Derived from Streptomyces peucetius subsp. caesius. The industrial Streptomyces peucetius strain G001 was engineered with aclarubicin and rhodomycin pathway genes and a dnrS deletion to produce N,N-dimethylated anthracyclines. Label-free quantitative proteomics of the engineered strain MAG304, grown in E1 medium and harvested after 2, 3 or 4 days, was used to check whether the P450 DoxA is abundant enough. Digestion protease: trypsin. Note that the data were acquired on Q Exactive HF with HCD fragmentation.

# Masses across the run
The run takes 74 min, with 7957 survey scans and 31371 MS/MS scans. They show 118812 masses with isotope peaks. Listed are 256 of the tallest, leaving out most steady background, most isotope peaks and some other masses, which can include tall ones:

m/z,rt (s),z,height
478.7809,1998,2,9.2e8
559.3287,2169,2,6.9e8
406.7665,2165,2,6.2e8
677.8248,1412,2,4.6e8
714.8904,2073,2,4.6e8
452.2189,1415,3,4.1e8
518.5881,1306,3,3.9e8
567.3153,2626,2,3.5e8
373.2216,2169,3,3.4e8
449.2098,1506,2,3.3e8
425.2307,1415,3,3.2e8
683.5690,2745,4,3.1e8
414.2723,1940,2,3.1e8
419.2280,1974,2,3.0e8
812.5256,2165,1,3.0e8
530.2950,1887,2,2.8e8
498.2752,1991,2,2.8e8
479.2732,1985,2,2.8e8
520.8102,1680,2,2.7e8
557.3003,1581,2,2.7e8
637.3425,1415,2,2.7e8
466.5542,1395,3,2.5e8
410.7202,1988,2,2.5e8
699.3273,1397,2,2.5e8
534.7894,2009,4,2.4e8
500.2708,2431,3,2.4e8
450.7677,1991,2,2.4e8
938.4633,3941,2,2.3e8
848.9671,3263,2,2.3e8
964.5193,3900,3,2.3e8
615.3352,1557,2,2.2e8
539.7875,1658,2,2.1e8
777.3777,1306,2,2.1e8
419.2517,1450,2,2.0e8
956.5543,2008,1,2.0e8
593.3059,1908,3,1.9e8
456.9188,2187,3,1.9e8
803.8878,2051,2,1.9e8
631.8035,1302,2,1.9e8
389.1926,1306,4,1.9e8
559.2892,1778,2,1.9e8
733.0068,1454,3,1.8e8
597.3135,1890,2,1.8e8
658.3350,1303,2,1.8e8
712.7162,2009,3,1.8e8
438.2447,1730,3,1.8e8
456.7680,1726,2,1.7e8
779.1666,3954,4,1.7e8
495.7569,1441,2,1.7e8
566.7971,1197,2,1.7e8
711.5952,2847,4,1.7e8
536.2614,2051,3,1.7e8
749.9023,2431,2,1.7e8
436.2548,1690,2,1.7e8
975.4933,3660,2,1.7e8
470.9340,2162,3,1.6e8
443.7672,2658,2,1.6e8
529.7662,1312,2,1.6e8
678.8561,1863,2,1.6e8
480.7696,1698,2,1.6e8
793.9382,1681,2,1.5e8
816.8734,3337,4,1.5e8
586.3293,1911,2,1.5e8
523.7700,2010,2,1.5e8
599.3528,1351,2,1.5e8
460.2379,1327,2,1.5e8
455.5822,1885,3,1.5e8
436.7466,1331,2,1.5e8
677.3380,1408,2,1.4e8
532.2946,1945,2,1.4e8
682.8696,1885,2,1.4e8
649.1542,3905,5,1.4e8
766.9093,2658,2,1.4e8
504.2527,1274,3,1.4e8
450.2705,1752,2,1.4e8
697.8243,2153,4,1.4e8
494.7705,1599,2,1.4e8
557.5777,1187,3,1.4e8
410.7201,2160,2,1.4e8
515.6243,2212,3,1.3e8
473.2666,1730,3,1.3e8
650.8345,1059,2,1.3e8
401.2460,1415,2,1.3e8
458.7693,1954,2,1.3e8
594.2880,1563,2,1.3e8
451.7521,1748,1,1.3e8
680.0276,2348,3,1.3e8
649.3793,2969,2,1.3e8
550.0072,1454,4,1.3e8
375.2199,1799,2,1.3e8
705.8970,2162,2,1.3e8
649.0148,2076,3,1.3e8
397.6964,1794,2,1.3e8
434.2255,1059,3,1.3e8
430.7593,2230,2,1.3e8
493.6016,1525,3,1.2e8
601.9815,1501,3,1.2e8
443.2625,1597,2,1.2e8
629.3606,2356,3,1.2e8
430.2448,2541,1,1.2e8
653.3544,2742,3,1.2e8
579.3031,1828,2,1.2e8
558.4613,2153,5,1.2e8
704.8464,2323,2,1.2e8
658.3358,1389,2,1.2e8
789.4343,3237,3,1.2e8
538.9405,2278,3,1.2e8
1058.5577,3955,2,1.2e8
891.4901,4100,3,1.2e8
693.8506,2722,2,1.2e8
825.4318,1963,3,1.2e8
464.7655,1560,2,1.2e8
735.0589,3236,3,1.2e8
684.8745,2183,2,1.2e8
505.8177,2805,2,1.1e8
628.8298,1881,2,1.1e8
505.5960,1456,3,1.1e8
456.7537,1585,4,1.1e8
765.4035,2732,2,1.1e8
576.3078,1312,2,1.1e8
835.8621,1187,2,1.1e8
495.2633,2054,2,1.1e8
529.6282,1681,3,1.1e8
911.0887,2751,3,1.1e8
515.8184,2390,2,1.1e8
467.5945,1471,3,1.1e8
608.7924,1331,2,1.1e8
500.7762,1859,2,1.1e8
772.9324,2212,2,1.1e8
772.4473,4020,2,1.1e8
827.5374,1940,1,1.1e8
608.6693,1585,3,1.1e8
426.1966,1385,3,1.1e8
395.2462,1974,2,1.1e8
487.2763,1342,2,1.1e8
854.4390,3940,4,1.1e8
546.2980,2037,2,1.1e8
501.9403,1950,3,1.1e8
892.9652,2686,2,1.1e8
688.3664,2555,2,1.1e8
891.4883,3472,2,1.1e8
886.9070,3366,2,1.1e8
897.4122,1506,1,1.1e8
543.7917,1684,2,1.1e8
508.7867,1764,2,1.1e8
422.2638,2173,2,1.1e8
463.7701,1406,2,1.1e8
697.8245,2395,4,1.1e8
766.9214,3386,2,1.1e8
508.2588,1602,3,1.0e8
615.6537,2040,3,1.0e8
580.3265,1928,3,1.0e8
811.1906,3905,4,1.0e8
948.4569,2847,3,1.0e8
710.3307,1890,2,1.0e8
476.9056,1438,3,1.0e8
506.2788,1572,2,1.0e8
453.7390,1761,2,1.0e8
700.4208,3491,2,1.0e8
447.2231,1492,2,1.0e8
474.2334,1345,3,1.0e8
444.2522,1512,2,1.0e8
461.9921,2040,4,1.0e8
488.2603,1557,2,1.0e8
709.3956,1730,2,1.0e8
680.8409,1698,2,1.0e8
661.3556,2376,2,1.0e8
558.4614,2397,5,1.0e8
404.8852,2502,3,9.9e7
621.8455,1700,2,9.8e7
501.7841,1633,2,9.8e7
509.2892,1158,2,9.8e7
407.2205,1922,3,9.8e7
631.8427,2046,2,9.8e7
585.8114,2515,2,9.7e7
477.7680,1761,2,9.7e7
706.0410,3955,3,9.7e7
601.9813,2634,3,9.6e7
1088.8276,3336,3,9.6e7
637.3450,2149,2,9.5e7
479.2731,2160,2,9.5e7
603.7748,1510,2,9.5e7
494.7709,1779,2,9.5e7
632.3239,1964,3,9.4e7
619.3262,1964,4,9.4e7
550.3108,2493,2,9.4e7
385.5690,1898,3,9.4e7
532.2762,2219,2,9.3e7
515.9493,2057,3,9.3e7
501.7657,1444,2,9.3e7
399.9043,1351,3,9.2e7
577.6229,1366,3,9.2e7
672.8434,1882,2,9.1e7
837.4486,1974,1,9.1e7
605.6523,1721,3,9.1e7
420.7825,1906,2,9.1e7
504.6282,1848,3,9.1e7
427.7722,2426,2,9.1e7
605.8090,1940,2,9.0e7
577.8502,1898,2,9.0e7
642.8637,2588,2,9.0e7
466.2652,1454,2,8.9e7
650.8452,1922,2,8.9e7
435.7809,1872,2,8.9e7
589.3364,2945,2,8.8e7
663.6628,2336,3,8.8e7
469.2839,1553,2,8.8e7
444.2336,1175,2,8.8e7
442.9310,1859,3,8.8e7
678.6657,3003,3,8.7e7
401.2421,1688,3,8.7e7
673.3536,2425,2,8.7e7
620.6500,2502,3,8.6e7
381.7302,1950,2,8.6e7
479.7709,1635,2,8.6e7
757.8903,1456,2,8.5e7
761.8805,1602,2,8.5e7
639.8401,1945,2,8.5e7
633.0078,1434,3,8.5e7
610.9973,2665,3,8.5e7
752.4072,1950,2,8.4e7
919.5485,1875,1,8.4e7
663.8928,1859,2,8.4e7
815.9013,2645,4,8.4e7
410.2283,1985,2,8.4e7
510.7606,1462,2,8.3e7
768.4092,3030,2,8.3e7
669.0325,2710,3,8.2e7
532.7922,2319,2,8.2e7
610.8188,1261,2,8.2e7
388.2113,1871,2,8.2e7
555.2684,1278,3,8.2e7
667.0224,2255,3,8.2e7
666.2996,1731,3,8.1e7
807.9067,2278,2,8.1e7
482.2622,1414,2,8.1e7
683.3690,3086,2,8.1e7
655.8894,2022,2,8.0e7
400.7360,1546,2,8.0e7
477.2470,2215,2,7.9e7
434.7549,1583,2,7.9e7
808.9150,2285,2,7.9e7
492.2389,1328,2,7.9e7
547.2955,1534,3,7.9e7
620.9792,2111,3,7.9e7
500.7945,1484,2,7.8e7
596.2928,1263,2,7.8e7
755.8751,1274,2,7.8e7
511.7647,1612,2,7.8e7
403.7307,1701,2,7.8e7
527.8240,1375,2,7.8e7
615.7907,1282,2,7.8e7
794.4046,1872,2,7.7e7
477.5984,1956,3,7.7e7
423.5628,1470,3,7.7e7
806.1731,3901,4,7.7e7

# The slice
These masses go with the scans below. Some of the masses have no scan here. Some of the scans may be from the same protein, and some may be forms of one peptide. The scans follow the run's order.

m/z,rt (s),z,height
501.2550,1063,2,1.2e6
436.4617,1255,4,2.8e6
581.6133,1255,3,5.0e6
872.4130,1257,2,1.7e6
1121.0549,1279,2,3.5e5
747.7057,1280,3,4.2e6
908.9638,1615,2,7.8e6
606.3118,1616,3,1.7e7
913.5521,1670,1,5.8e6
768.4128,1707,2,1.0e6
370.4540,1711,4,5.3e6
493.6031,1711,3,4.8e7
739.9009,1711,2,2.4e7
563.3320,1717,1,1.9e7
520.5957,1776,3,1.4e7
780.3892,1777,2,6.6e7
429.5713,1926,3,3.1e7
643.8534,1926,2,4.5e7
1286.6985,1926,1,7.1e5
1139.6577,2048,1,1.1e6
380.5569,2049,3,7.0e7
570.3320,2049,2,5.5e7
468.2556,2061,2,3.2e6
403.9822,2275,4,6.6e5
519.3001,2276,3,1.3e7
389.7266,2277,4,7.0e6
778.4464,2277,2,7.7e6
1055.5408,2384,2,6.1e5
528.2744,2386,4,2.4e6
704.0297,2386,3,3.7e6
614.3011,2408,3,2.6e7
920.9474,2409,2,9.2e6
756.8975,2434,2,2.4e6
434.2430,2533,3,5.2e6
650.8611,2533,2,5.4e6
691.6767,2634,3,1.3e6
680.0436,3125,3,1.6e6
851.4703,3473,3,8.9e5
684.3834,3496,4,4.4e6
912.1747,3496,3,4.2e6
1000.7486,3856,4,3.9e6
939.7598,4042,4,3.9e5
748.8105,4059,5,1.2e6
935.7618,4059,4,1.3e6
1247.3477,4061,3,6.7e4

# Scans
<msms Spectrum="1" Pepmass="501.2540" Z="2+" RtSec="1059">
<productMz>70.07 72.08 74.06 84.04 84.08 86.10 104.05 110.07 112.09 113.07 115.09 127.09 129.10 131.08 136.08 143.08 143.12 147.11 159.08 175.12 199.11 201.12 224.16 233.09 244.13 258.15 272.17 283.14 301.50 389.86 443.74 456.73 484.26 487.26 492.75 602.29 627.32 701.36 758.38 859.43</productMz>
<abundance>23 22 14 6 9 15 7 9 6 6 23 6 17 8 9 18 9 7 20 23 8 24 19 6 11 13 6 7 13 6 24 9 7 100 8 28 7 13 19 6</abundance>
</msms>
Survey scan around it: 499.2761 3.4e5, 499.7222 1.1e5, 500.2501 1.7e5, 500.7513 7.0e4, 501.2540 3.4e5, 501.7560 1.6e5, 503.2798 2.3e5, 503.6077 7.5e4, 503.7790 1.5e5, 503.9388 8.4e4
Hits:
1. AATGVDPNTR, 99%
Identified fragments:
P immonium 70.07
V immonium 72.08
T immonium 74.06
R-17 immonium 112.09
a2 115.09
int(TG-28) 131.08
b2 143.08
int(TG) 159.08
y1 175.12
b3 244.13
b4-18 283.14
y9-18(2+) 456.73
y4 487.26
y5 602.29
y6 701.36
y7 758.38
y8 859.43

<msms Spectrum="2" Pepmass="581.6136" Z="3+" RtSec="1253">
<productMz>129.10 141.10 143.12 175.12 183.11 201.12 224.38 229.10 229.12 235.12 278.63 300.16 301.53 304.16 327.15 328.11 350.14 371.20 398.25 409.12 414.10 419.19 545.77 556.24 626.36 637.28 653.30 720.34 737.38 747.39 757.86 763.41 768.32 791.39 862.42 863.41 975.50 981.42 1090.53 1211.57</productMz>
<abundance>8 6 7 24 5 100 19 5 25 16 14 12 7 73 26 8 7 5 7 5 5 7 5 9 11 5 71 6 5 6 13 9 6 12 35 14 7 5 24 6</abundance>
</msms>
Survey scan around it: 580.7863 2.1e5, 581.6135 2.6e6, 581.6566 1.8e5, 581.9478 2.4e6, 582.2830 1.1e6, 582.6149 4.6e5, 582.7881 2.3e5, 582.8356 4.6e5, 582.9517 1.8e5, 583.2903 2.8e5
Hits:
1. DLAAVRHPDDPHDER, 99%
Identified fragments:
y1 175.12
a2 201.12
b2 229.12
int(HP) 235.12
y4(2+) 278.63
b3 300.16
y2 304.16
y5(2+) 327.15
int(PDD) 328.11
int(HPD) 350.14
b4 371.20
int(AAVR) 398.25
y3 419.19
b10(2+) 545.77
y4 556.24
b6 626.36
y10(2+) 637.28
y5 653.30
b13(2+) 720.34
y13(2+) 757.86
b7 763.41
y6 768.32
b9 975.50
b10 1090.53

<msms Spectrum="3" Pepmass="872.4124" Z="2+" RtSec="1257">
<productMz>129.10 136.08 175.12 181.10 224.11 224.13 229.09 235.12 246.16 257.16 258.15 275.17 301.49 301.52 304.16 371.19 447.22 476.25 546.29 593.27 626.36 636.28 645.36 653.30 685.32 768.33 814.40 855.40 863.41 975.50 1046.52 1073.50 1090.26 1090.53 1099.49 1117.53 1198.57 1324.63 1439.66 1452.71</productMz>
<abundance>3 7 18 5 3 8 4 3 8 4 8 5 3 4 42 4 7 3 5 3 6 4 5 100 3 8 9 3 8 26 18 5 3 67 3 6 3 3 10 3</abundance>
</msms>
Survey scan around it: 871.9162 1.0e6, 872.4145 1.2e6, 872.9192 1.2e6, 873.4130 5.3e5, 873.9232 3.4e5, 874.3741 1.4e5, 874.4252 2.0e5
Hits:
1. DLAAVRHPDDPHDER as its M+1 isotope, 90%
Identified fragments:
y1 175.12
int(HP) 235.12
y2 304.16
b4 371.19
b6 626.36
y5 653.30
y6 768.33
y14(2+) 814.40
precursor-17(2+) 863.41
b9 975.50
b10-17 1073.50
b10 1090.53
b12 1324.63
b13 1439.66

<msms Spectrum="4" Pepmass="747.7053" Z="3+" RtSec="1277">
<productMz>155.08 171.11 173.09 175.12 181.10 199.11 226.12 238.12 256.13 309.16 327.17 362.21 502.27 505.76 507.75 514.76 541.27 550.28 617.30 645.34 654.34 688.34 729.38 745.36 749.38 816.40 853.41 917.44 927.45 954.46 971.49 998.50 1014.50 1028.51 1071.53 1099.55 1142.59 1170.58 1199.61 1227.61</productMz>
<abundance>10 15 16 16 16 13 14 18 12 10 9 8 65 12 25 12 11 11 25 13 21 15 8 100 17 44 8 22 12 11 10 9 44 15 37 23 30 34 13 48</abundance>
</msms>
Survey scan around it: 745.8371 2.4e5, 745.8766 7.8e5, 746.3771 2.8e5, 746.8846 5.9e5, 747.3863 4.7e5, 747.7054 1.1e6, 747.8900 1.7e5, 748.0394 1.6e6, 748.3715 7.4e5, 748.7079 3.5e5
Hits:
1. TATGSARPSAAGAAGPTAGADGAGAAR, 99%
Identified fragments:
b2-18 155.08
int(PT-28) 171.11
b2 173.09
y1 175.12
int(PT-18) 181.10
int(PT) 199.11
int(AGP) 226.12
b3-18 256.13
y7(2+) 309.16
int(PSAA) 327.17
y6 502.27
b12-18(2+) 505.76
y12(2+) 507.75
b12(2+) 514.76
b13-18(2+) 541.27
b13(2+) 550.28
y7 617.30
b7 645.34
y8 688.34
y9 745.36
y10 816.40
y11 917.44
b11-17 954.46
b11 971.49
y12 1014.50
b12 1028.51
y13 1071.53
b13 1099.55
a14 1142.59
b14 1170.58
a15 1199.61
b15 1227.61

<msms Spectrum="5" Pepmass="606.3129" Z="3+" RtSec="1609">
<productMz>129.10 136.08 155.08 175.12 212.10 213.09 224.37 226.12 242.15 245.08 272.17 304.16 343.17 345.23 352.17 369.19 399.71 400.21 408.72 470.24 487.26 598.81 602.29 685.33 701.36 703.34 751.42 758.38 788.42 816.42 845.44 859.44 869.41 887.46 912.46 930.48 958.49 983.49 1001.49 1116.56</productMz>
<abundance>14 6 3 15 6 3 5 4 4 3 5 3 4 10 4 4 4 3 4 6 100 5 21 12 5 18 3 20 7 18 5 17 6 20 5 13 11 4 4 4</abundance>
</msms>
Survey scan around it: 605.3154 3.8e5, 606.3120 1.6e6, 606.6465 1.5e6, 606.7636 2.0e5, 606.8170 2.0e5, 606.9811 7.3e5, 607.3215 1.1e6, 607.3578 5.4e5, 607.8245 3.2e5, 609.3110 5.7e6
Against scan 1, this peptide measures about 815.42 Da heavier. Recurring here: that scan's y1, y4, y6, y7 and y8. Moved by the same mass: scan 1's b2 to 958.49 (b9 here).
Hits:
1. TRSQETLAATGVDPNTR, 99%
Identified fragments:
y1 175.12
int(PN) 212.10
int(DP) 213.09
b6-18(2+) 343.17
b6(2+) 352.17
b7-18(2+) 399.71
b7-17(2+) 400.21
b7(2+) 408.72
y4-17 470.24
y4 487.26
b5 602.29
b6-18 685.33
y6 701.36
b6 703.34
y7 758.38
a7 788.42
b7 816.42
y8 859.44
b8 887.46
y9-18 912.46
y9 930.48
b9 958.49
y10-18 983.49
y10 1001.49
b11 1116.56

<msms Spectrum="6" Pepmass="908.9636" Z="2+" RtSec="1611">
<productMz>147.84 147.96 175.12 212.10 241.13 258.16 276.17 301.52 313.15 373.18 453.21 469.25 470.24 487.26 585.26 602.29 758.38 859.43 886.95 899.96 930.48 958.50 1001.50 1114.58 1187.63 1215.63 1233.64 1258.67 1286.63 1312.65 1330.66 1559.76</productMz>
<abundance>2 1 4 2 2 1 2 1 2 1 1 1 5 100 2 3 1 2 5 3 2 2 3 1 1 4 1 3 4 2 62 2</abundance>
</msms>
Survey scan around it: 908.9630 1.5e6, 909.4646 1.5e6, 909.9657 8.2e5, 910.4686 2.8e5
The same neutral mass as scan 5, at another charge and at about the same time. Shared peaks include that scan's b5, b9, y1, y4, y7, y8 and y10.
Hits:
1. TRSQETLAATGVDPNTR, 99%
Identified fragments:
y1 175.12
int(PN) 212.10
b2-17 241.13
b2 258.16
y2 276.17
int(PNT) 313.15
y3-17 373.18
y4-18 469.25
y4-17 470.24
y4 487.26
b5-17 585.26
b5 602.29
y7 758.38
y8 859.43
precursor-18(2+) 899.96
b9 958.50
y10 1001.50
y11 1114.58
a12 1187.63
b12 1215.63
b13-18 1312.65
b13 1330.66
y15 1559.76

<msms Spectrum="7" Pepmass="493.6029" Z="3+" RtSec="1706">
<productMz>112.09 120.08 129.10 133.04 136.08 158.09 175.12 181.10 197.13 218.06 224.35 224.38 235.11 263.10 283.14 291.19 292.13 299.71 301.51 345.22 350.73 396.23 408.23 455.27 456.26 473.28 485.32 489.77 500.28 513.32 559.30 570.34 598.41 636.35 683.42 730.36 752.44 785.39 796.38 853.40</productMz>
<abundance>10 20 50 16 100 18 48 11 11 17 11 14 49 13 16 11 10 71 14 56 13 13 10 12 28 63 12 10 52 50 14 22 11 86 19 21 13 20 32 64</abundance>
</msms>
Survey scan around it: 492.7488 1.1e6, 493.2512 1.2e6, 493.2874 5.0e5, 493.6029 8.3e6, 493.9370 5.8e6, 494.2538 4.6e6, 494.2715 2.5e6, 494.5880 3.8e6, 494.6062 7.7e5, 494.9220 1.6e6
Hits:
1. RKVEIGC(cam)YQGLR, 99%
Identified fragments:
R-17 immonium 112.09
C(cam) immonium 133.04
Y immonium 136.08
y1-17 158.09
y1 175.12
int(GC(cam)) 218.06
int(YQ) 292.13
y3 345.22
y4-18 455.27
y4-17 456.26
y4 473.28
a4 485.32
b4 513.32
y5 636.35
b6 683.42
y6 796.38
y7 853.40

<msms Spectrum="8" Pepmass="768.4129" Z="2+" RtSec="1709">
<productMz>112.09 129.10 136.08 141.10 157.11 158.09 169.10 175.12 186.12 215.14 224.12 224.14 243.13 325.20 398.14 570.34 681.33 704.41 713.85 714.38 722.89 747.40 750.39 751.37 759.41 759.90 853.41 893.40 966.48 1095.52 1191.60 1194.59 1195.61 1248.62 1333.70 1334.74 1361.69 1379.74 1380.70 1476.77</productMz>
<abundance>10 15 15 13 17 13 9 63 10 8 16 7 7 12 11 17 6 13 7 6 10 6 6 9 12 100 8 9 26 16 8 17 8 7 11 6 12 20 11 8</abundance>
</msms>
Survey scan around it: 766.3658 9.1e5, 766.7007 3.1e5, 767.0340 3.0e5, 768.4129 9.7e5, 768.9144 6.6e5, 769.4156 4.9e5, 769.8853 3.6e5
Relative to scan 7, the neutral mass is about 57.02 Da heavier. Shared peaks include that scan's y1 and y7. Moved by the same mass: that scan's b4 to 570.34.
Hits:
1. RK(cam)VEIGC(cam)YQGLR, 65%
2. (cam)-RKVEIGC(cam)YQGLR, 5%
3. none of these, 30%
Identified fragments under the best match:
R-17 immonium 112.09
Y immonium 136.08
y1-18 157.11
y1-17 158.09
y1 175.12
int(EI-28) 215.14
int(EI) 243.13
b2-17 325.20
b4 570.34
precursor-18(2+) 759.41
precursor-17(2+) 759.90
y7 853.41
y8 966.48
y9 1095.52
b9 1191.60
y10 1194.59
b10 1248.62
a11 1333.70
b11 1361.69

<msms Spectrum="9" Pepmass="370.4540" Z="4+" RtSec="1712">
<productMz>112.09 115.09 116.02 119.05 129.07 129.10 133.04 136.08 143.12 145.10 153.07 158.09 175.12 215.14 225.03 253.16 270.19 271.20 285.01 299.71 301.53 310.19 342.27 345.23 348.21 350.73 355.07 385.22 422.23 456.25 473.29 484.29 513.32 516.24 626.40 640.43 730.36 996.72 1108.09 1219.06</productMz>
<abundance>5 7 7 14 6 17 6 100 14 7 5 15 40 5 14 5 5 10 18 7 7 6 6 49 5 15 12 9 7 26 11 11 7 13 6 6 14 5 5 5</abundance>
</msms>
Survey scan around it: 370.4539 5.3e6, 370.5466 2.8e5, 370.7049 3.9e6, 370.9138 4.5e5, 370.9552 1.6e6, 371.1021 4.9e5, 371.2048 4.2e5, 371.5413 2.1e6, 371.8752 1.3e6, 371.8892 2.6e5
The same neutral mass as scan 7, in a different charge state and at about the same time. Shared peaks include that scan's b4, y1, y3 and y4.
Hits:
1. RKVEIGC(cam)YQGLR, 99%
Identified fragments:
R-17 immonium 112.09
C(cam) immonium 133.04
Y immonium 136.08
y1-17 158.09
y1 175.12
y3 345.23
b7(2+) 422.23
y4-17 456.25
y4 473.29
b4 513.32
b5 626.40

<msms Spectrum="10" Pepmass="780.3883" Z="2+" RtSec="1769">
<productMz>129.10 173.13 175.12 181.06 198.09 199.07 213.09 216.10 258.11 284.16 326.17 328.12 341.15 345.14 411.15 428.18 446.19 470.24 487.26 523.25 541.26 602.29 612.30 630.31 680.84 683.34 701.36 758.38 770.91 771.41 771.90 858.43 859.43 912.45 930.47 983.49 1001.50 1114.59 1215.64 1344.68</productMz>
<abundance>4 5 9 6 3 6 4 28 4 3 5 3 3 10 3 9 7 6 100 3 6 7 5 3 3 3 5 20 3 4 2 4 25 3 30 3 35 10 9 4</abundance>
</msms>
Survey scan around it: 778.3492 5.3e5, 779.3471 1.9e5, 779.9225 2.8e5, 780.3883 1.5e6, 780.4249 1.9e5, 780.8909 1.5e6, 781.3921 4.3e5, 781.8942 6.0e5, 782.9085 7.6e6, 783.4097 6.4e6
Against scan 6, this peptide measures about 257.15 Da lighter. The peaks in common include scan 6's y1, y4, y7, y10 and y11. Moved by the same mass: scan 6's b5 to 345.14 (b3 here), y8 to 602.29 (y5 here).
Hits:
1. SQETLAATGVDPNTR, 99%
Identified fragments:
y1 175.12
b2-18 198.09
b2-17 199.07
int(DP) 213.09
b2 216.10
int(QE) 258.11
b3-17 328.12
b3 345.14
b4-18 428.18
b4 446.19
y4-17 470.24
y4 487.26
b5-18 541.26
y5 602.29
b6-18 612.30
b6 630.31
b7-18 683.34
y7 758.38
y9-18 912.45
y9 930.47
y10-18 983.49
y10 1001.50
y11 1114.59
y12 1215.64
y13 1344.68

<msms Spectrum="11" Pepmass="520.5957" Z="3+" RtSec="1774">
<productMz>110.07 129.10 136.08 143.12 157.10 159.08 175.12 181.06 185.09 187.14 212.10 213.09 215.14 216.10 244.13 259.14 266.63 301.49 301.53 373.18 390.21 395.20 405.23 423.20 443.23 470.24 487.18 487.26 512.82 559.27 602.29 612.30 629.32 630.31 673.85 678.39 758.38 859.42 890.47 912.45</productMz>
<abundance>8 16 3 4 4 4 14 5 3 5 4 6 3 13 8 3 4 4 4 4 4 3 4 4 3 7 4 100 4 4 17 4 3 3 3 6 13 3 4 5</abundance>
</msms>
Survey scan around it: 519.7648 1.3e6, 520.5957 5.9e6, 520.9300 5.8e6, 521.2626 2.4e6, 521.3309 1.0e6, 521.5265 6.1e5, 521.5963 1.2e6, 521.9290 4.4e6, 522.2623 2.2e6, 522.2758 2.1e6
Same neutral mass as scan 10, at another charge and at about the same time. The peaks in common include that scan's b2, b6, y1, y4, y5 and y7.
Hits:
1. SQETLAATGVDPNTR, 99%
Identified fragments:
int(GV-28) 129.10
int(GV) 157.10
int(TG) 159.08
y1 175.12
int(DP-28) 185.09
int(TL-28) 187.14
int(PN) 212.10
int(DP) 213.09
int(TL) 215.14
b2 216.10
y4(2+) 244.13
y2-17 259.14
int(TGVD) 373.18
y3 390.21
y4-17 470.24
y4 487.26
b5 559.27
y5 602.29
b6-18 612.30
b6 630.31
y7 758.38
b9 859.42
y9-18 912.45

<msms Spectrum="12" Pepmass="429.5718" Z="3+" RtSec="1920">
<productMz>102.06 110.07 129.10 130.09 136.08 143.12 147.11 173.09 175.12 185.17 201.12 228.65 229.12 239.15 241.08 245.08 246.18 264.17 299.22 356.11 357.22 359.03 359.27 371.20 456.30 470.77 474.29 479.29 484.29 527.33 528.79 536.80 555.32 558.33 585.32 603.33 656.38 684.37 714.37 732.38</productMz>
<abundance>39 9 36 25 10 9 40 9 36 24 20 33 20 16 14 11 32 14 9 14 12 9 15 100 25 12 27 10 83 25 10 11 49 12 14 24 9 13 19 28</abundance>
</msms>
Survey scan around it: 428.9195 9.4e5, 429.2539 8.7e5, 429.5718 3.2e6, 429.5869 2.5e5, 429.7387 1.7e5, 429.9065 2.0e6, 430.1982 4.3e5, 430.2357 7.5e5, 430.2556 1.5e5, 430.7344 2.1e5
Hits:
1. VRDLAEEDLVK, 99%
Identified fragments:
E immonium 102.06
y1-18 129.10
y1-17 130.09
y1 147.11
int(DL-28) 201.12
int(DL) 229.12
b2-17 239.15
int(ED) 245.08
y2 246.18
y3 359.27
b3 371.20
a4 456.30
y4 474.29
b4 484.29
a5 527.33
b5 555.32
y5-18 585.32
y5 603.33
b6 684.37
y6-18 714.37
y6 732.38

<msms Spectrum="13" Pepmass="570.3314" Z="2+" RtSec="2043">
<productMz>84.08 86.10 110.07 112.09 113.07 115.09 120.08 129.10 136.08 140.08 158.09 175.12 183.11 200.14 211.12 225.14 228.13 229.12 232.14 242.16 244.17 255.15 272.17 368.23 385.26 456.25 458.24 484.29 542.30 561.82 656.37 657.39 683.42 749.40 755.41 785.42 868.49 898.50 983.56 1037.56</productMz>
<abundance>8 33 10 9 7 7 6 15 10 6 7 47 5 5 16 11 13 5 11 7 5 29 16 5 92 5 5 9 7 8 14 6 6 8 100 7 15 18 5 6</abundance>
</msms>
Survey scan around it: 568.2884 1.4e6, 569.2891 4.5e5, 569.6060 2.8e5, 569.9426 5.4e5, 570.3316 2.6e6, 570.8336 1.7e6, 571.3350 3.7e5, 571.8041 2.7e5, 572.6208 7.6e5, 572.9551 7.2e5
Hits:
1. AR(me)LEGVDLPR, 85%
2. none of these, 15%
Identified fragments:
L/I immonium 86.10
R-17 immonium 112.09
y1-17 158.09
y1 175.12
b2-17 225.14
int(DL) 229.12
b2 242.16
y2-17 255.15
y2 272.17
y3-17 368.23
y3 385.26
b4 484.29
precursor-17(2+) 561.82
y6 656.37
b7 755.41
y7 785.42
b8 868.49
y8 898.50

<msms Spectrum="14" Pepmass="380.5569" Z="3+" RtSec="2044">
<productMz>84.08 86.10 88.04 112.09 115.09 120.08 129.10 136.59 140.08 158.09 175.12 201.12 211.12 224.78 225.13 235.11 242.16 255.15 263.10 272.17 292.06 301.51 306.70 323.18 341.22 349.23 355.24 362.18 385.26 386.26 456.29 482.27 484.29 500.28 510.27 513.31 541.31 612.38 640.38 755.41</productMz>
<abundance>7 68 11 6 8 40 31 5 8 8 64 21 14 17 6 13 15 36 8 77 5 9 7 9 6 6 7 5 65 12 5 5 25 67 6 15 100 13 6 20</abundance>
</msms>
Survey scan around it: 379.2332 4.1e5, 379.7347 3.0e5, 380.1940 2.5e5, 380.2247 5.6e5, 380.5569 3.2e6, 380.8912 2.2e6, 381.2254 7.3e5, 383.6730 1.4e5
Same neutral mass as scan 13, in a different charge state and at about the same time. Recurring here: that scan's b2, b4, b7, y1, y2 and y3.
Hits:
1. AR(me)LEGVDLPR, 80%
2. ARLE(me)GVDLPR, 5%
3. none of these, 15%
Identified fragments under the best match:
L/I immonium 86.10
D immonium 88.04
R-17 immonium 112.09
y2(2+) 136.59
y1-17 158.09
y1 175.12
b2-17 225.13
b2 242.16
y2-17 255.15
y2 272.17
b3 355.24
y3 385.26
a4 456.29
y4-18 482.27
b4 484.29
y4 500.28
a5 513.31
b5 541.31
a6 612.38
b6 640.38
b7 755.41

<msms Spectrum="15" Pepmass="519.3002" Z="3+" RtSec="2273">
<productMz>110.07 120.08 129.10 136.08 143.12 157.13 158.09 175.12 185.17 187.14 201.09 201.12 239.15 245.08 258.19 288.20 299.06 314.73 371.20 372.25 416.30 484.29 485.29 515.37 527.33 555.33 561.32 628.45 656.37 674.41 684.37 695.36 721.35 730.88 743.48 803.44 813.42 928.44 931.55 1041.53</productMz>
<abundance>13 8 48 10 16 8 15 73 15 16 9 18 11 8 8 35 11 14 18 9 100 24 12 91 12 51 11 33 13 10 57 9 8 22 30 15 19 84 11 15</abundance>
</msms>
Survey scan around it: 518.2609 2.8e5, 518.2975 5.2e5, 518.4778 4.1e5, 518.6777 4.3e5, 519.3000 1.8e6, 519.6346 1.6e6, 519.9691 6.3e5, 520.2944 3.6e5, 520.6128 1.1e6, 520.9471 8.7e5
Compared with scan 12, this peptide measures about 269.19 Da heavier. The peaks in common include scan 12's b3, b4, b5 and b6. Shifted by that mass: scan 12's y1 to 416.30 (y3 here), y2 to 515.37 (y4 here), y3 to 628.45 (y5 here), y4 to 743.48 (y6 here).
Hits:
1. VRDLAEEDLVKIR, 99%
Identified fragments:
b2-17(2+) 120.08
y1-17 158.09
y1 175.12
int(AE) 201.09
b2-17 239.15
int(ED) 245.08
y4(2+) 258.19
y2 288.20
y5(2+) 314.73
b3 371.20
y6(2+) 372.25
y3 416.30
b4 484.29
y4 515.37
a5 527.33
b5 555.33
y5 628.45
a6 656.37
b6 684.37
y6 743.48
b7 813.42
b8 928.44
b9 1041.53

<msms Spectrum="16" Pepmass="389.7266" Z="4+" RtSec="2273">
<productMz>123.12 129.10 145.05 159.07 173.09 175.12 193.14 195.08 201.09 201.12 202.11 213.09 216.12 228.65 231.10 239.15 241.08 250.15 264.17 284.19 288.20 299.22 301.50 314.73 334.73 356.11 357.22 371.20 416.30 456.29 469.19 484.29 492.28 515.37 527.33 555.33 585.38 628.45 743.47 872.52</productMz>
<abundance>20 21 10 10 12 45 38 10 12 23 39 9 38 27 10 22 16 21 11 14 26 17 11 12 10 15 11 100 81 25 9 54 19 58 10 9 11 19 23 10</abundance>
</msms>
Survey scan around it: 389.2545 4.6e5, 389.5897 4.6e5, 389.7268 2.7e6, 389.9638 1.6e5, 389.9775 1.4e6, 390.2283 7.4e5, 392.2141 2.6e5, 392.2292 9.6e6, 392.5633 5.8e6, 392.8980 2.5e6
Same neutral mass as scan 15, in a different charge state and at about the same time. Shared peaks include that scan's b5, y1, y2, y3, y4, y5, y5(2+) and y6.
Hits:
1. VRDLAEEDLVKIR, 99%
Identified fragments:
int(AE-28) 173.09
y1 175.12
int(AE) 201.09
b2-17 239.15
y2 288.20
y5(2+) 314.73
b3 371.20
y3 416.30
a4 456.29
b4 484.29
y8-18(2+) 492.28
y4 515.37
a5 527.33
b5 555.33
y5 628.45
y6 743.47
y7 872.52

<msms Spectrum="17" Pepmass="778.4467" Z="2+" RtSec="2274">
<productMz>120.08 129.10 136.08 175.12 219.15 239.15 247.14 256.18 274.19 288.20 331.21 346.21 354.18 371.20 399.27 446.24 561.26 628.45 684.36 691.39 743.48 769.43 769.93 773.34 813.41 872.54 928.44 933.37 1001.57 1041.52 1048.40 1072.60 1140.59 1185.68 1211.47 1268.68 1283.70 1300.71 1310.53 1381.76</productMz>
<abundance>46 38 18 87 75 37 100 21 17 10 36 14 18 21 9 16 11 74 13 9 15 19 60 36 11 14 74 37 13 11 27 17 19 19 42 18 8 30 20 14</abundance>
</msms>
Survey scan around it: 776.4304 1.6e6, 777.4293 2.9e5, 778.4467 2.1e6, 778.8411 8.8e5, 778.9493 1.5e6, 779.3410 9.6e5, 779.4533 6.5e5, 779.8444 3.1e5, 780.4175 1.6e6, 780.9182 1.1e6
Same neutral mass as scan 15, in a different charge state and at about the same time. Recurring here: that scan's b6, b7, b8, b9, y1, y2, y5 and y6.
Hits:
1. VRDLAEEDLVKIR, 99%
Identified fragments:
y1 175.12
b2-17 239.15
b2 256.18
y2 288.20
b3-17 354.18
b3 371.20
y3-17 399.27
y5 628.45
b6 684.36
b12(2+) 691.39
y6 743.48
precursor-18(2+) 769.43
precursor-17(2+) 769.93
b7 813.41
b8 928.44
y8 1001.57
b9 1041.52
y9 1072.60
b10 1140.59
y10 1185.68
b11 1268.68
y11-17 1283.70
y11 1300.71
b12 1381.76
Another precursor seems to contribute: VFVYDC(cam)PDDDGVR/2 at m/z 778.84, with b2 247.14, y2 274.19, y3 331.21, b3 346.21, y4 446.24, y5 561.26, y7 773.34, y8 933.37, y9 1048.40, y10 1211.47, y11 1310.53

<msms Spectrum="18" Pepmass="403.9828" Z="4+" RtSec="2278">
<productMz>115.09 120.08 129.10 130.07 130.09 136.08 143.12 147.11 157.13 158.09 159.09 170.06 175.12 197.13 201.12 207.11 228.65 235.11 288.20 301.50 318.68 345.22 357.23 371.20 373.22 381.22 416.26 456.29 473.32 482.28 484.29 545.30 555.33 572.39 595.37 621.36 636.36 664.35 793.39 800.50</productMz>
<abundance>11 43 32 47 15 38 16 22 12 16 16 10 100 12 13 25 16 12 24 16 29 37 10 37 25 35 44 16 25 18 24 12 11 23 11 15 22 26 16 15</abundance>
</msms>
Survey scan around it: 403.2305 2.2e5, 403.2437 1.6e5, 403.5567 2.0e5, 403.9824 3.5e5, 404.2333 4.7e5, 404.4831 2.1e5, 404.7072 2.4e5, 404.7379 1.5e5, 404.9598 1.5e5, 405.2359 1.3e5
Compared with scan 17, this peptide measures about 57.02 Da heavier. Recurring here: scan 17's b3, y1 and y2. Moved by the same mass: that scan's y6 to 800.50.
Hits:
1. VRDLAEEDLVK(cam)IR, 75%
2. none of these, 25%
Identified fragments:
b2-17(2+) 120.08
y1-17 158.09
y1 175.12
y3-17(2+) 228.65
y2 288.20
b3 371.20
y3-17 456.29
y3 473.32
b4 484.29
b5 555.33
y4 572.39
y6 800.50

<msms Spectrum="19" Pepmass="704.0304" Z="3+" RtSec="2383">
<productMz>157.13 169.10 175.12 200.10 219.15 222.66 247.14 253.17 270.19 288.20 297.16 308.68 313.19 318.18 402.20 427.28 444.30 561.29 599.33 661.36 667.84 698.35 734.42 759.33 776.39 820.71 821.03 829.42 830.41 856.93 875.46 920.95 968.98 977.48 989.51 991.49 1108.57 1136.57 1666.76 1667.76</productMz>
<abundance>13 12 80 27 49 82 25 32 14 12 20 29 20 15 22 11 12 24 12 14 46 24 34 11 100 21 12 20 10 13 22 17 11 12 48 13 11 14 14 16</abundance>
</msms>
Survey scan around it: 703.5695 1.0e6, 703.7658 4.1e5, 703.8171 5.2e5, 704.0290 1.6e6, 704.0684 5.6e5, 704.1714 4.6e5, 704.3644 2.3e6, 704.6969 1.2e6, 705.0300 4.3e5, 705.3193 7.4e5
Hits:
1. IREYVDVNFQTEGDLRR, 99%
Identified fragments:
y1 175.12
y3(2+) 222.66
b2-17 253.17
b2 270.19
y5(2+) 308.68
y3-17 427.28
y3 444.30
y9(2+) 561.29
y5-17 599.33
b5 661.36
y11(2+) 667.84
precursor-17(3+) 698.35
b6 776.39
y7-17 829.42
b7 875.46
y15(2+) 920.95
b8 989.51
b9 1136.57
b14 1666.76
b14 M+1 1667.76

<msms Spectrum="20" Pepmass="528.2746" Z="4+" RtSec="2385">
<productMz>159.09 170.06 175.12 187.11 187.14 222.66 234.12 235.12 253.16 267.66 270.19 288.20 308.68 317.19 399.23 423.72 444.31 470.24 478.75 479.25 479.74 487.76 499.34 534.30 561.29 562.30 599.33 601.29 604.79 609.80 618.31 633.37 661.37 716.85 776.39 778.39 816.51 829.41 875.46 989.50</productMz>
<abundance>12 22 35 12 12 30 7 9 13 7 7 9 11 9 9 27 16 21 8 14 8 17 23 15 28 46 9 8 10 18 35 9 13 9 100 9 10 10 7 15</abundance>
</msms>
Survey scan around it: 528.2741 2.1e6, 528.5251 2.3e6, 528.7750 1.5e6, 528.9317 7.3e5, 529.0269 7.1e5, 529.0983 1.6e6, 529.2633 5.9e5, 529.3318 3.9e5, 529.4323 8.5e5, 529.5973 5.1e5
The same neutral mass as scan 19, at another charge and at about the same time. Recurring here: that scan's b6, b7, b8, y1, y3, y3(2+), y5(2+) and y9(2+).
Hits:
1. IREYVDVNFQTEGDLRR, 99%
Identified fragments:
y1 175.12
y3(2+) 222.66
b2-17 253.16
b2 270.19
y5(2+) 308.68
b3 399.23
y7(2+) 423.72
y3 444.31
y8-18(2+) 478.75
y8-17(2+) 479.25
y8(2+) 487.76
a4 534.30
y9(2+) 561.29
b4 562.30
y5-17 599.33
y10-17(2+) 609.80
y10(2+) 618.31
a5 633.37
b5 661.37
y12-17(2+) 716.85
b6 776.39
y7-17 829.41
b7 875.46
b8 989.50

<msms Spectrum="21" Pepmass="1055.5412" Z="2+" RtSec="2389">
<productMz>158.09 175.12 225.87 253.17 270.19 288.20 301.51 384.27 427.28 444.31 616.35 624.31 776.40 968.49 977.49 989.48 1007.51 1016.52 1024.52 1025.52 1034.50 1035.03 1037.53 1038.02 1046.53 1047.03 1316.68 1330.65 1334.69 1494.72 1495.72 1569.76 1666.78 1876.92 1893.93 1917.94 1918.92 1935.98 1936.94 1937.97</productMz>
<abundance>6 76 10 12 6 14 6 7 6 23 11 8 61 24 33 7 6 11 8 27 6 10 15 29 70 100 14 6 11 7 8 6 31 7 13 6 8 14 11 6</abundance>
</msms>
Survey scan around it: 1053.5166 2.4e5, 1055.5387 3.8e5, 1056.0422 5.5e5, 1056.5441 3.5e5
Same neutral mass as scan 20, at another charge and at about the same time. Recurring here: that scan's b2, b6, y1 and y3.
Hits:
1. IREYVDVNFQTEGDLRR, 90%
Identified fragments:
y1-17 158.09
y1 175.12
b2-17 253.17
b2 270.19
y3-17 427.28
y3 444.31
y5 616.35
b10-17(2+) 624.31
b6 776.40
b16(2+) 968.49
precursor-18(2+) 1046.53
precursor-17(2+) 1047.03
y11-18 1316.68
y11 1334.69
b12 1494.72
b12 M+1 1495.72
b14 1666.78
b16-18 1917.94
b16-17 1918.92
b16 1935.98

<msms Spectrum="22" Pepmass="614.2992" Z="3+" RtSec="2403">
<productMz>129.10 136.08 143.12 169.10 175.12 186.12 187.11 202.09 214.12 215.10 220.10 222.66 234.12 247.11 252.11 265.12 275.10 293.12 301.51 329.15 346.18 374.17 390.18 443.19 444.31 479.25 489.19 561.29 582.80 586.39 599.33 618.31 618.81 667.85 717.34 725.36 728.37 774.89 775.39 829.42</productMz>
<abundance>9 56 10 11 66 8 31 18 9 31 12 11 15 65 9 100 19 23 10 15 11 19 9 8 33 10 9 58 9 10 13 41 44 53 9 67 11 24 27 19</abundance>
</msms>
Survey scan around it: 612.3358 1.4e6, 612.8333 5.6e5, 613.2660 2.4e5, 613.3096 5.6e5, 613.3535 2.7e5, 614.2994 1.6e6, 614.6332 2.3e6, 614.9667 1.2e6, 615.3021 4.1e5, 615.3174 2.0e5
Relative to scan 20, the neutral mass is about 269.19 Da lighter. The peaks in common include scan 20's y1, y3, y3(2+), y9(2+) and y10(2+).
Hits:
1. EYVDVNFQTEGDLRR, 99%
Identified fragments:
Y immonium 136.08
y1 175.12
int(VN-28) 186.12
int(VD-28) 187.11
int(VN) 214.12
int(VD) 215.10
y3(2+) 222.66
a2 265.12
b2-18 275.10
b2 293.12
int(DVN) 329.15
b3-18 374.17
int(NFQ) 390.18
y3 444.31
y9(2+) 561.29
y5-17 599.33
y10(2+) 618.31
y10(2+) M+1 618.81
y11(2+) 667.85
y12(2+) 725.36
y6-17 728.37
y13(2+) 774.89
y13(2+) M+1 775.39
y7-17 829.42

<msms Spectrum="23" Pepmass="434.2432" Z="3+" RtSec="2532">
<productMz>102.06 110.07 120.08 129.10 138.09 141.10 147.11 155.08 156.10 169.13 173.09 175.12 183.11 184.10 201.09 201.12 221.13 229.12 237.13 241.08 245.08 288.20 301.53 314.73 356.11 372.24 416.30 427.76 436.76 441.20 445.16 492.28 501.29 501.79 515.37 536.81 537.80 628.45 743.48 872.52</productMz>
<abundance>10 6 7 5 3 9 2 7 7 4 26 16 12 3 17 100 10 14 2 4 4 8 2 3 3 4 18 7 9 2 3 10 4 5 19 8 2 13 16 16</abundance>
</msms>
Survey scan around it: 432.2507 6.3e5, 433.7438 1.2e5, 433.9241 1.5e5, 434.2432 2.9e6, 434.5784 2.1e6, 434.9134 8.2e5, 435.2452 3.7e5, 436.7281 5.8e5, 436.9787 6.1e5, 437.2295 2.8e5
Against scan 16, this peptide measures about 255.17 Da lighter. Recurring here: that scan's y1, y2, y3, y4, y5, y5(2+), y6 and y7. Moved by the same mass: scan 16's b4 to 229.12 (b2 here).
Hits:
1. DLAEEDLVKIR, 99%
Identified fragments:
E immonium 102.06
y1 175.12
a2 201.12
b2 229.12
int(ED) 245.08
y2 288.20
y5(2+) 314.73
y6(2+) 372.24
y3 416.30
y7-18(2+) 427.76
y7(2+) 436.76
int(AEED) 445.16
y8-18(2+) 492.28
y8(2+) 501.29
y4 515.37
y9(2+) 536.81
y5 628.45
y6 743.48
y7 872.52

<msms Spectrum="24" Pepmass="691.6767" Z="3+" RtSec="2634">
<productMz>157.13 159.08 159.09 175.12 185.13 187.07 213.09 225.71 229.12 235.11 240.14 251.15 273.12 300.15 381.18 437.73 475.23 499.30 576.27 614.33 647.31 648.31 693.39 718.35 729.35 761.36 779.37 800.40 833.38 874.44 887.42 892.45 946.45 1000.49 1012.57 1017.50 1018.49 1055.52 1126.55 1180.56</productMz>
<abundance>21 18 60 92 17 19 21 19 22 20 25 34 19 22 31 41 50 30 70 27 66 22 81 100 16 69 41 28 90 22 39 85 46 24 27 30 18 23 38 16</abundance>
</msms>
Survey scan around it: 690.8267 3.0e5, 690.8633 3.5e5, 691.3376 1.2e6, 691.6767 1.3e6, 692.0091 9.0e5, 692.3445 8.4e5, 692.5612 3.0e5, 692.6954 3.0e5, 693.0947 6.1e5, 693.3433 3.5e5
Hits:
1. IHASDGPTLYALDAATGNER as its M+1 isotope, 99%
Identified fragments:
int(AL-28) 157.13
int(AS) 159.08
y1 175.12
int(AL) 185.13
int(DA) 187.07
int(LD) 229.12
int(YA) 235.11
b2 251.15
int(TGN) 273.12
int(ALD) 300.15
b8-18(2+) 381.18
b9-18(2+) 437.73
y4 475.23
y5 576.27
y6 647.31
y7 718.35
b8-18 761.36
b8 779.37
y8 833.38
b9-18 874.44
b9 892.45
y9 946.45
y10 1017.50
b10 1055.52
b11 1126.55
y11 1180.56

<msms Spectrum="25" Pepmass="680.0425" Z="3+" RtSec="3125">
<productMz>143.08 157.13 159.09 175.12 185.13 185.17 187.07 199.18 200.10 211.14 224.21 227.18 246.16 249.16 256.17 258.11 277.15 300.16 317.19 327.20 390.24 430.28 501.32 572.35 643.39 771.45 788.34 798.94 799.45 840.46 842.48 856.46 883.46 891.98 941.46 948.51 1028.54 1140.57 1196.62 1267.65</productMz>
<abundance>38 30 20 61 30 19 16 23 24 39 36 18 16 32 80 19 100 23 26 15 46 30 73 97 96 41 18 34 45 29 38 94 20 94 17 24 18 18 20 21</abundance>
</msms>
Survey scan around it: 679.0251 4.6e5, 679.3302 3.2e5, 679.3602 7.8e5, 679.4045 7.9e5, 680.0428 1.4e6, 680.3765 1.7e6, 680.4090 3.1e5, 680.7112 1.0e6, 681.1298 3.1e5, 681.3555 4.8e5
Hits:
1. AALADAVRIEGEAQAAAIAAR, 99%
Identified fragments:
b2 143.08
int(AL-28) 157.13
y1 175.12
int(AL) 185.13
int(AD) 187.07
int(AQ) 200.10
y2 246.16
b3 256.17
int(ADA) 258.11
y3 317.19
b4 327.20
y4 430.28
y5 501.32
y6 572.35
y7 643.39
y8 771.45
y16(2+) 798.94
y16(2+) M+1 799.45
y9 842.48
y17(2+) 856.46
y18-17(2+) 883.46
y18(2+) 891.98
y19(2+) 948.51
y11 1028.54
y12-17 1140.57
b12 1196.62

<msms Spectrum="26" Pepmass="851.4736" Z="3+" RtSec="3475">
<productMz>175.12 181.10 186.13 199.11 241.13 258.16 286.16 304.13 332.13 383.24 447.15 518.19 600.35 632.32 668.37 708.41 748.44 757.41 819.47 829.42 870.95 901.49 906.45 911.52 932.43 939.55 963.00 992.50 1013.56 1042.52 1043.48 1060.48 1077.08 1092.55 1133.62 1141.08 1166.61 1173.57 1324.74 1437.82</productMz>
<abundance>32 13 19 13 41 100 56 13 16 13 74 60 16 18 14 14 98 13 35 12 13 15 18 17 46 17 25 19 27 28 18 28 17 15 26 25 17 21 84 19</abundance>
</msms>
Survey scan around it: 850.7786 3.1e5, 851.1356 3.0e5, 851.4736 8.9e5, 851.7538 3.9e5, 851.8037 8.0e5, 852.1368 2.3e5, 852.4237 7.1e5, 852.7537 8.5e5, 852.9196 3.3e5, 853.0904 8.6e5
Hits: not identified

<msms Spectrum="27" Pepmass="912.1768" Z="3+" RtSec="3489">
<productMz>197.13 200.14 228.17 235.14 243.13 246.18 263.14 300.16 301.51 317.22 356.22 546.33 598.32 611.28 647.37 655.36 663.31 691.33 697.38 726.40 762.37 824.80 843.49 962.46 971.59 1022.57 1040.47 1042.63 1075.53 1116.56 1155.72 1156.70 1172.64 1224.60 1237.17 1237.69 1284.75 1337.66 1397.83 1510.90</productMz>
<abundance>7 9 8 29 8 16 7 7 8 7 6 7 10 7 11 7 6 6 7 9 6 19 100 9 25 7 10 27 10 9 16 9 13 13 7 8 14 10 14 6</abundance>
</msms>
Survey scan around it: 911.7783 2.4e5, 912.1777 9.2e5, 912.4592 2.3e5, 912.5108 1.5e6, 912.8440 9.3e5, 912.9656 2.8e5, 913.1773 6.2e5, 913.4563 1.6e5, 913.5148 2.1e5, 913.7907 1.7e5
Hits:
1. YVKGNEAYDLALLELAKPVTGTAAVK, 99%
Identified fragments:
int(PV) 197.13
int(AK) 200.14
y2-18 228.17
a2 235.14
int(LE) 243.13
y2 246.18
b2 263.14
y3 317.22
int(LLE) 356.22
y6 546.33
y7 647.37
b6 691.33
b7 762.37
y24(3+) 824.80
y9 843.49
y10 971.59
y20(2+) 1022.57
b9 1040.47
y11 1042.63
y12 1155.72
y23(2+) 1172.64
b11 1224.60
y13 1284.75
b12 1337.66
y14 1397.83
y15 1510.90

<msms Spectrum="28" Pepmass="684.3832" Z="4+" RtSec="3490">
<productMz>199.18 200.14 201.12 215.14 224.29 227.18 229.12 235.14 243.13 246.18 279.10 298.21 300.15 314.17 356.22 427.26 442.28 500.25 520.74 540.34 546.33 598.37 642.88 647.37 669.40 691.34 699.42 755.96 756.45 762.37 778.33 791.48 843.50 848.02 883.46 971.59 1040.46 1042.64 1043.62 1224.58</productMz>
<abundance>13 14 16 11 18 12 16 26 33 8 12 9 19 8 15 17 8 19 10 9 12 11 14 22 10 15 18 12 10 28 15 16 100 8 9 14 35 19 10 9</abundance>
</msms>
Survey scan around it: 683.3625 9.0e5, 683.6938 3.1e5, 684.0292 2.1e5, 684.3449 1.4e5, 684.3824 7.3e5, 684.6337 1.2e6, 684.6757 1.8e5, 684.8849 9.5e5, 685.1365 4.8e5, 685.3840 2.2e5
Same neutral mass as scan 27, at another charge and at about the same time. Recurring here: scan 27's b9, b11, y2, y6, y7, y9, y10 and y11.
Hits:
1. YVKGNEAYDLALLELAKPVTGTAAVK, 99%
Identified fragments:
int(LL-28) 199.18
int(AK) 200.14
int(VT) 201.12
int(LE-28) 215.14
int(LL) 227.18
int(DL) 229.12
a2 235.14
int(LE) 243.13
y2 246.18
int(YD) 279.10
int(LAL) 298.21
int(DLA) 300.15
int(ELA) 314.17
int(LLE) 356.22
int(ALLE) 427.26
b9(2+) 520.74
y6 546.33
y13(2+) 642.88
y7 647.37
b6 691.34
y14(2+) 699.42
y15(2+) 755.96
b7 762.37
y16(2+) 791.48
y9 843.50
y17(2+) 848.02
y10 971.59
b9 1040.46
y11 1042.64
b11 1224.58

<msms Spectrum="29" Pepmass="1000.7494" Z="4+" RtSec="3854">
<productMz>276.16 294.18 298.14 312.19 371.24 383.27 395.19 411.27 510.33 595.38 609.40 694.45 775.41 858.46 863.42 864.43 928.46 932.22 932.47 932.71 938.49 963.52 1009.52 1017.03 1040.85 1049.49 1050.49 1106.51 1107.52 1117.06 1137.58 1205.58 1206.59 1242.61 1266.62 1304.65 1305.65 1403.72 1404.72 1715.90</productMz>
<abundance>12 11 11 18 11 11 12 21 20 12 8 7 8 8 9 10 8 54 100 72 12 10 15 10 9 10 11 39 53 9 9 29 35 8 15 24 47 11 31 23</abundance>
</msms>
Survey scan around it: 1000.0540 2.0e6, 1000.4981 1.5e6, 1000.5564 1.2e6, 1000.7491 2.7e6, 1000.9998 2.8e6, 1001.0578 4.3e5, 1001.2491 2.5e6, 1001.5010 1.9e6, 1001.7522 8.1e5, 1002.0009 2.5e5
Hits:
1. SGEPPAELVEAGVLPVRC(cam)DITDAEQVEQAYKEIEEK as its M+1 isotope, 60%
2. none of these, 40%
Identified fragments:
y2 276.16
y6 775.41
y33(4+) 932.22
y33(4+) M+1 932.47
y33(4+) M+2 932.71
y7 938.49
y8 1009.52
y9 1137.58
y33(3+) 1242.61
y10 1266.62
y35(3+) 1304.65

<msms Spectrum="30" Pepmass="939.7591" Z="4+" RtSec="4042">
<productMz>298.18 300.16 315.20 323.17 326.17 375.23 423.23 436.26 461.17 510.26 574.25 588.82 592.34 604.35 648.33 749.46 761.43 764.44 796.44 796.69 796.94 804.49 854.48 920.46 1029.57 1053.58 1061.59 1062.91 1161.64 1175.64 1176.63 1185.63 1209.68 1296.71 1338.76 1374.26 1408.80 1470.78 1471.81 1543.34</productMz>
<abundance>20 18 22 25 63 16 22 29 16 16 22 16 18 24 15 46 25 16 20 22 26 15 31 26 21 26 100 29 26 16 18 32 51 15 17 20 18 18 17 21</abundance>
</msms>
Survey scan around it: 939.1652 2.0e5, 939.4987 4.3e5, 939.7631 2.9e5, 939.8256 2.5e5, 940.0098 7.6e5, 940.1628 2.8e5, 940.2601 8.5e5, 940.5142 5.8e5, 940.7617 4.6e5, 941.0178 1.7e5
Hits:
1. TM(ox)PDLPPQIGVLVELDKADADLAKGVAQHIAAFAPK, 90%
Identified fragments:
y3-17 298.18
int(ADL) 300.16
y3 315.20
int(PPQ) 323.17
int(PDL) 326.17
int(PDLP) 423.23
int(LPPQ) 436.26
b4 461.17
b5-64 510.26
b5 574.25
int(PPQIGV) 592.34
y6 604.35
int(PDLPPQ) 648.33
y8 854.48
y10 1053.58
y31(3+) 1061.59
y12 1209.68
y27(2+) 1374.26
y14 1408.80
y30(2+) 1543.34

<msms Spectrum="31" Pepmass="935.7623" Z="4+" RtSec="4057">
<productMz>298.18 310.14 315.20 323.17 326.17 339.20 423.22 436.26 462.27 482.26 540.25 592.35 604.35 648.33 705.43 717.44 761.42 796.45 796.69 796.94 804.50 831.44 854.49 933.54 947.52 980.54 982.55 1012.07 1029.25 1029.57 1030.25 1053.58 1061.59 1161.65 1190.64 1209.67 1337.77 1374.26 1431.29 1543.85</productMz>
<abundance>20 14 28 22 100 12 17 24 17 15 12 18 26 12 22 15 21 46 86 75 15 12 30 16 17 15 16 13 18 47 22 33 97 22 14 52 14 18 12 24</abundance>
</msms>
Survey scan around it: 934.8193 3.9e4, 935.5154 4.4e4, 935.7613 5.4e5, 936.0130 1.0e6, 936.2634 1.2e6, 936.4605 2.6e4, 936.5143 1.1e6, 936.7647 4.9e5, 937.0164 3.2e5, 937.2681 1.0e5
Compared with scan 30, the neutral mass is about 15.99 Da lighter. Recurring here: scan 30's y3, y6, y8, y10, y12, y27(2+) and y31(3+).
Hits:
1. TMPDLPPQIGVLVELDKADADLAKGVAQHIAAFAPK, 90%
Identified fragments:
y3-17 298.18
y3 315.20
int(PPQ) 323.17
int(PDL) 326.17
int(PQI) 339.20
int(PDLP) 423.22
int(LPPQ) 436.26
y4 462.27
b5-18 540.25
int(PPQIGV) 592.35
y6 604.35
int(PDLPPQ) 648.33
y7 717.44
y8 854.49
y19(2+) 947.52
y9 982.55
y30(3+) 1029.25
y10 1053.58
y31(3+) 1061.59
y12 1209.67
y13 1337.77
y27(2+) 1374.26

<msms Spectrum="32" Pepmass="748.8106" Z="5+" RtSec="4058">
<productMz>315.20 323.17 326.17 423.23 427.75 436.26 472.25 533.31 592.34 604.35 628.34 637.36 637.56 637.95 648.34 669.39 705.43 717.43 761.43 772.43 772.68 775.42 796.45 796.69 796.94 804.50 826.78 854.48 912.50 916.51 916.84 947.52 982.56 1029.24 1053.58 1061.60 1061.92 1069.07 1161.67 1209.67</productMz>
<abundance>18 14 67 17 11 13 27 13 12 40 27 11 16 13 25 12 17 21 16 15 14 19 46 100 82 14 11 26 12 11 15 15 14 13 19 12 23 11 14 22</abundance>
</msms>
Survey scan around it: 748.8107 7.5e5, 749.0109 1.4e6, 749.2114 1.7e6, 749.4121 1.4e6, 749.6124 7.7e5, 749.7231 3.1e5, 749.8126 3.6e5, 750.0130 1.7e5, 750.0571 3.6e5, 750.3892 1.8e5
The same neutral mass as scan 31, at another charge and at about the same time. The peaks in common include that scan's y7, y8, y9, y10, y12, y19(2+), y30(3+) and y31(3+).
Hits:
1. TMPDLPPQIGVLVELDKADADLAKGVAQHIAAFAPK, 90%
Identified fragments:
y3 315.20
int(PPQ) 323.17
int(PDL) 326.17
int(PDLP) 423.23
y8(2+) 427.75
int(LPPQ) 436.26
y5 533.31
int(PPQIGV) 592.34
y6 604.35
int(PDLPPQ) 648.34
y13(2+) 669.39
y7 717.43
y15(2+) 761.43
y24(3+) 826.78
y8 854.48
y27(3+) 916.51
y19(2+) 947.52
y9 982.56
y30(3+) 1029.24
y10 1053.58
y31(3+) 1061.60
y21(2+) 1069.07
y12 1209.67

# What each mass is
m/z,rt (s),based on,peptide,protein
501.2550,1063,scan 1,AATGVDPNTR,rpsM
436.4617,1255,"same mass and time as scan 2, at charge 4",DLAAVRHPDDPHDER,-
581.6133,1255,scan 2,DLAAVRHPDDPHDER,-
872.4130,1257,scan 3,DLAAVRHPDDPHDER as its M+1 isotope,-
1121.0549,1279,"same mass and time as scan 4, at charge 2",TATGSARPSAAGAAGPTAGADGAGAAR,-
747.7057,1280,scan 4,TATGSARPSAAGAAGPTAGADGAGAAR,-
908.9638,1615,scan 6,TRSQETLAATGVDPNTR,rpsM
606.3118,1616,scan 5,TRSQETLAATGVDPNTR,rpsM
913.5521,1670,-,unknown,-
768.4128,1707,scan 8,RK(cam)VEIGC(cam)YQGLR (uncertain),"rpsM, if the peptide is right"
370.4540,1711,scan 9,RKVEIGC(cam)YQGLR,rpsM
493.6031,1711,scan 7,RKVEIGC(cam)YQGLR,rpsM
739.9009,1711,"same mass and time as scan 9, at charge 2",RKVEIGC(cam)YQGLR,rpsM
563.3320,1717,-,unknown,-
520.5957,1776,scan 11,SQETLAATGVDPNTR,rpsM
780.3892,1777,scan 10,SQETLAATGVDPNTR,rpsM
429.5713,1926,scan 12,VRDLAEEDLVK,rpsM
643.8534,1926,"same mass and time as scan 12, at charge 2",VRDLAEEDLVK,rpsM
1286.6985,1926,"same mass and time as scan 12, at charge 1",VRDLAEEDLVK,rpsM
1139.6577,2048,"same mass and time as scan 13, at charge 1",AR(me)LEGVDLPR,rpsM
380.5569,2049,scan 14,AR(me)LEGVDLPR (site uncertain),rpsM
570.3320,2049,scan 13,AR(me)LEGVDLPR,rpsM
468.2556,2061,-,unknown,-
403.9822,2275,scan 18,VRDLAEEDLVK(cam)IR (uncertain),"rpsM, if the peptide is right"
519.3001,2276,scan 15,VRDLAEEDLVKIR,rpsM
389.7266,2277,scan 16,VRDLAEEDLVKIR,rpsM
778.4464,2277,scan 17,VRDLAEEDLVKIR,rpsM
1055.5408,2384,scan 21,IREYVDVNFQTEGDLRR,rpsM
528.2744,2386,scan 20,IREYVDVNFQTEGDLRR,rpsM
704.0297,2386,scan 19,IREYVDVNFQTEGDLRR,rpsM
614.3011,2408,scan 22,EYVDVNFQTEGDLRR,rpsM
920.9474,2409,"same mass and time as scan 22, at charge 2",EYVDVNFQTEGDLRR,rpsM
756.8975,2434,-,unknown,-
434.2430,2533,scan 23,DLAEEDLVKIR,rpsM
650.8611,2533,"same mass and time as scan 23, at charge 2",DLAEEDLVKIR,rpsM
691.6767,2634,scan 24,IHASDGPTLYALDAATGNER as its M+1 isotope,-
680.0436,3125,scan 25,AALADAVRIEGEAQAAAIAAR,-
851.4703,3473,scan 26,unknown,-
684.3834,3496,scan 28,YVKGNEAYDLALLELAKPVTGTAAVK,-
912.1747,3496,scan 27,YVKGNEAYDLALLELAKPVTGTAAVK,-
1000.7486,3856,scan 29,SGEPPAELVEAGVLPVRC(cam)DITDAEQVEQAYKEIEEK as its M+1 isotope (uncertain),-
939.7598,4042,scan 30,TM(ox)PDLPPQIGVLVELDKADADLAKGVAQHIAAFAPK,-
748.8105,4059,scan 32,TMPDLPPQIGVLVELDKADADLAKGVAQHIAAFAPK,-
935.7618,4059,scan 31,TMPDLPPQIGVLVELDKADADLAKGVAQHIAAFAPK,-
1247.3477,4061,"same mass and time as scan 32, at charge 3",TMPDLPPQIGVLVELDKADADLAKGVAQHIAAFAPK,-

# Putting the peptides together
- Scans 1, 5, 6, 7, 9, 10, 11, 12, 13, 14, 15, 16, 17, 19, 20, 21, 22 and 23: 10 peptides of Small ribosomal subunit protein uS13 (rpsM, A0ABY6IA36). These scans cover residues 2-11, 28-72 and 80-91 of its 126 residues. Scans 8 and 18 may belong here too.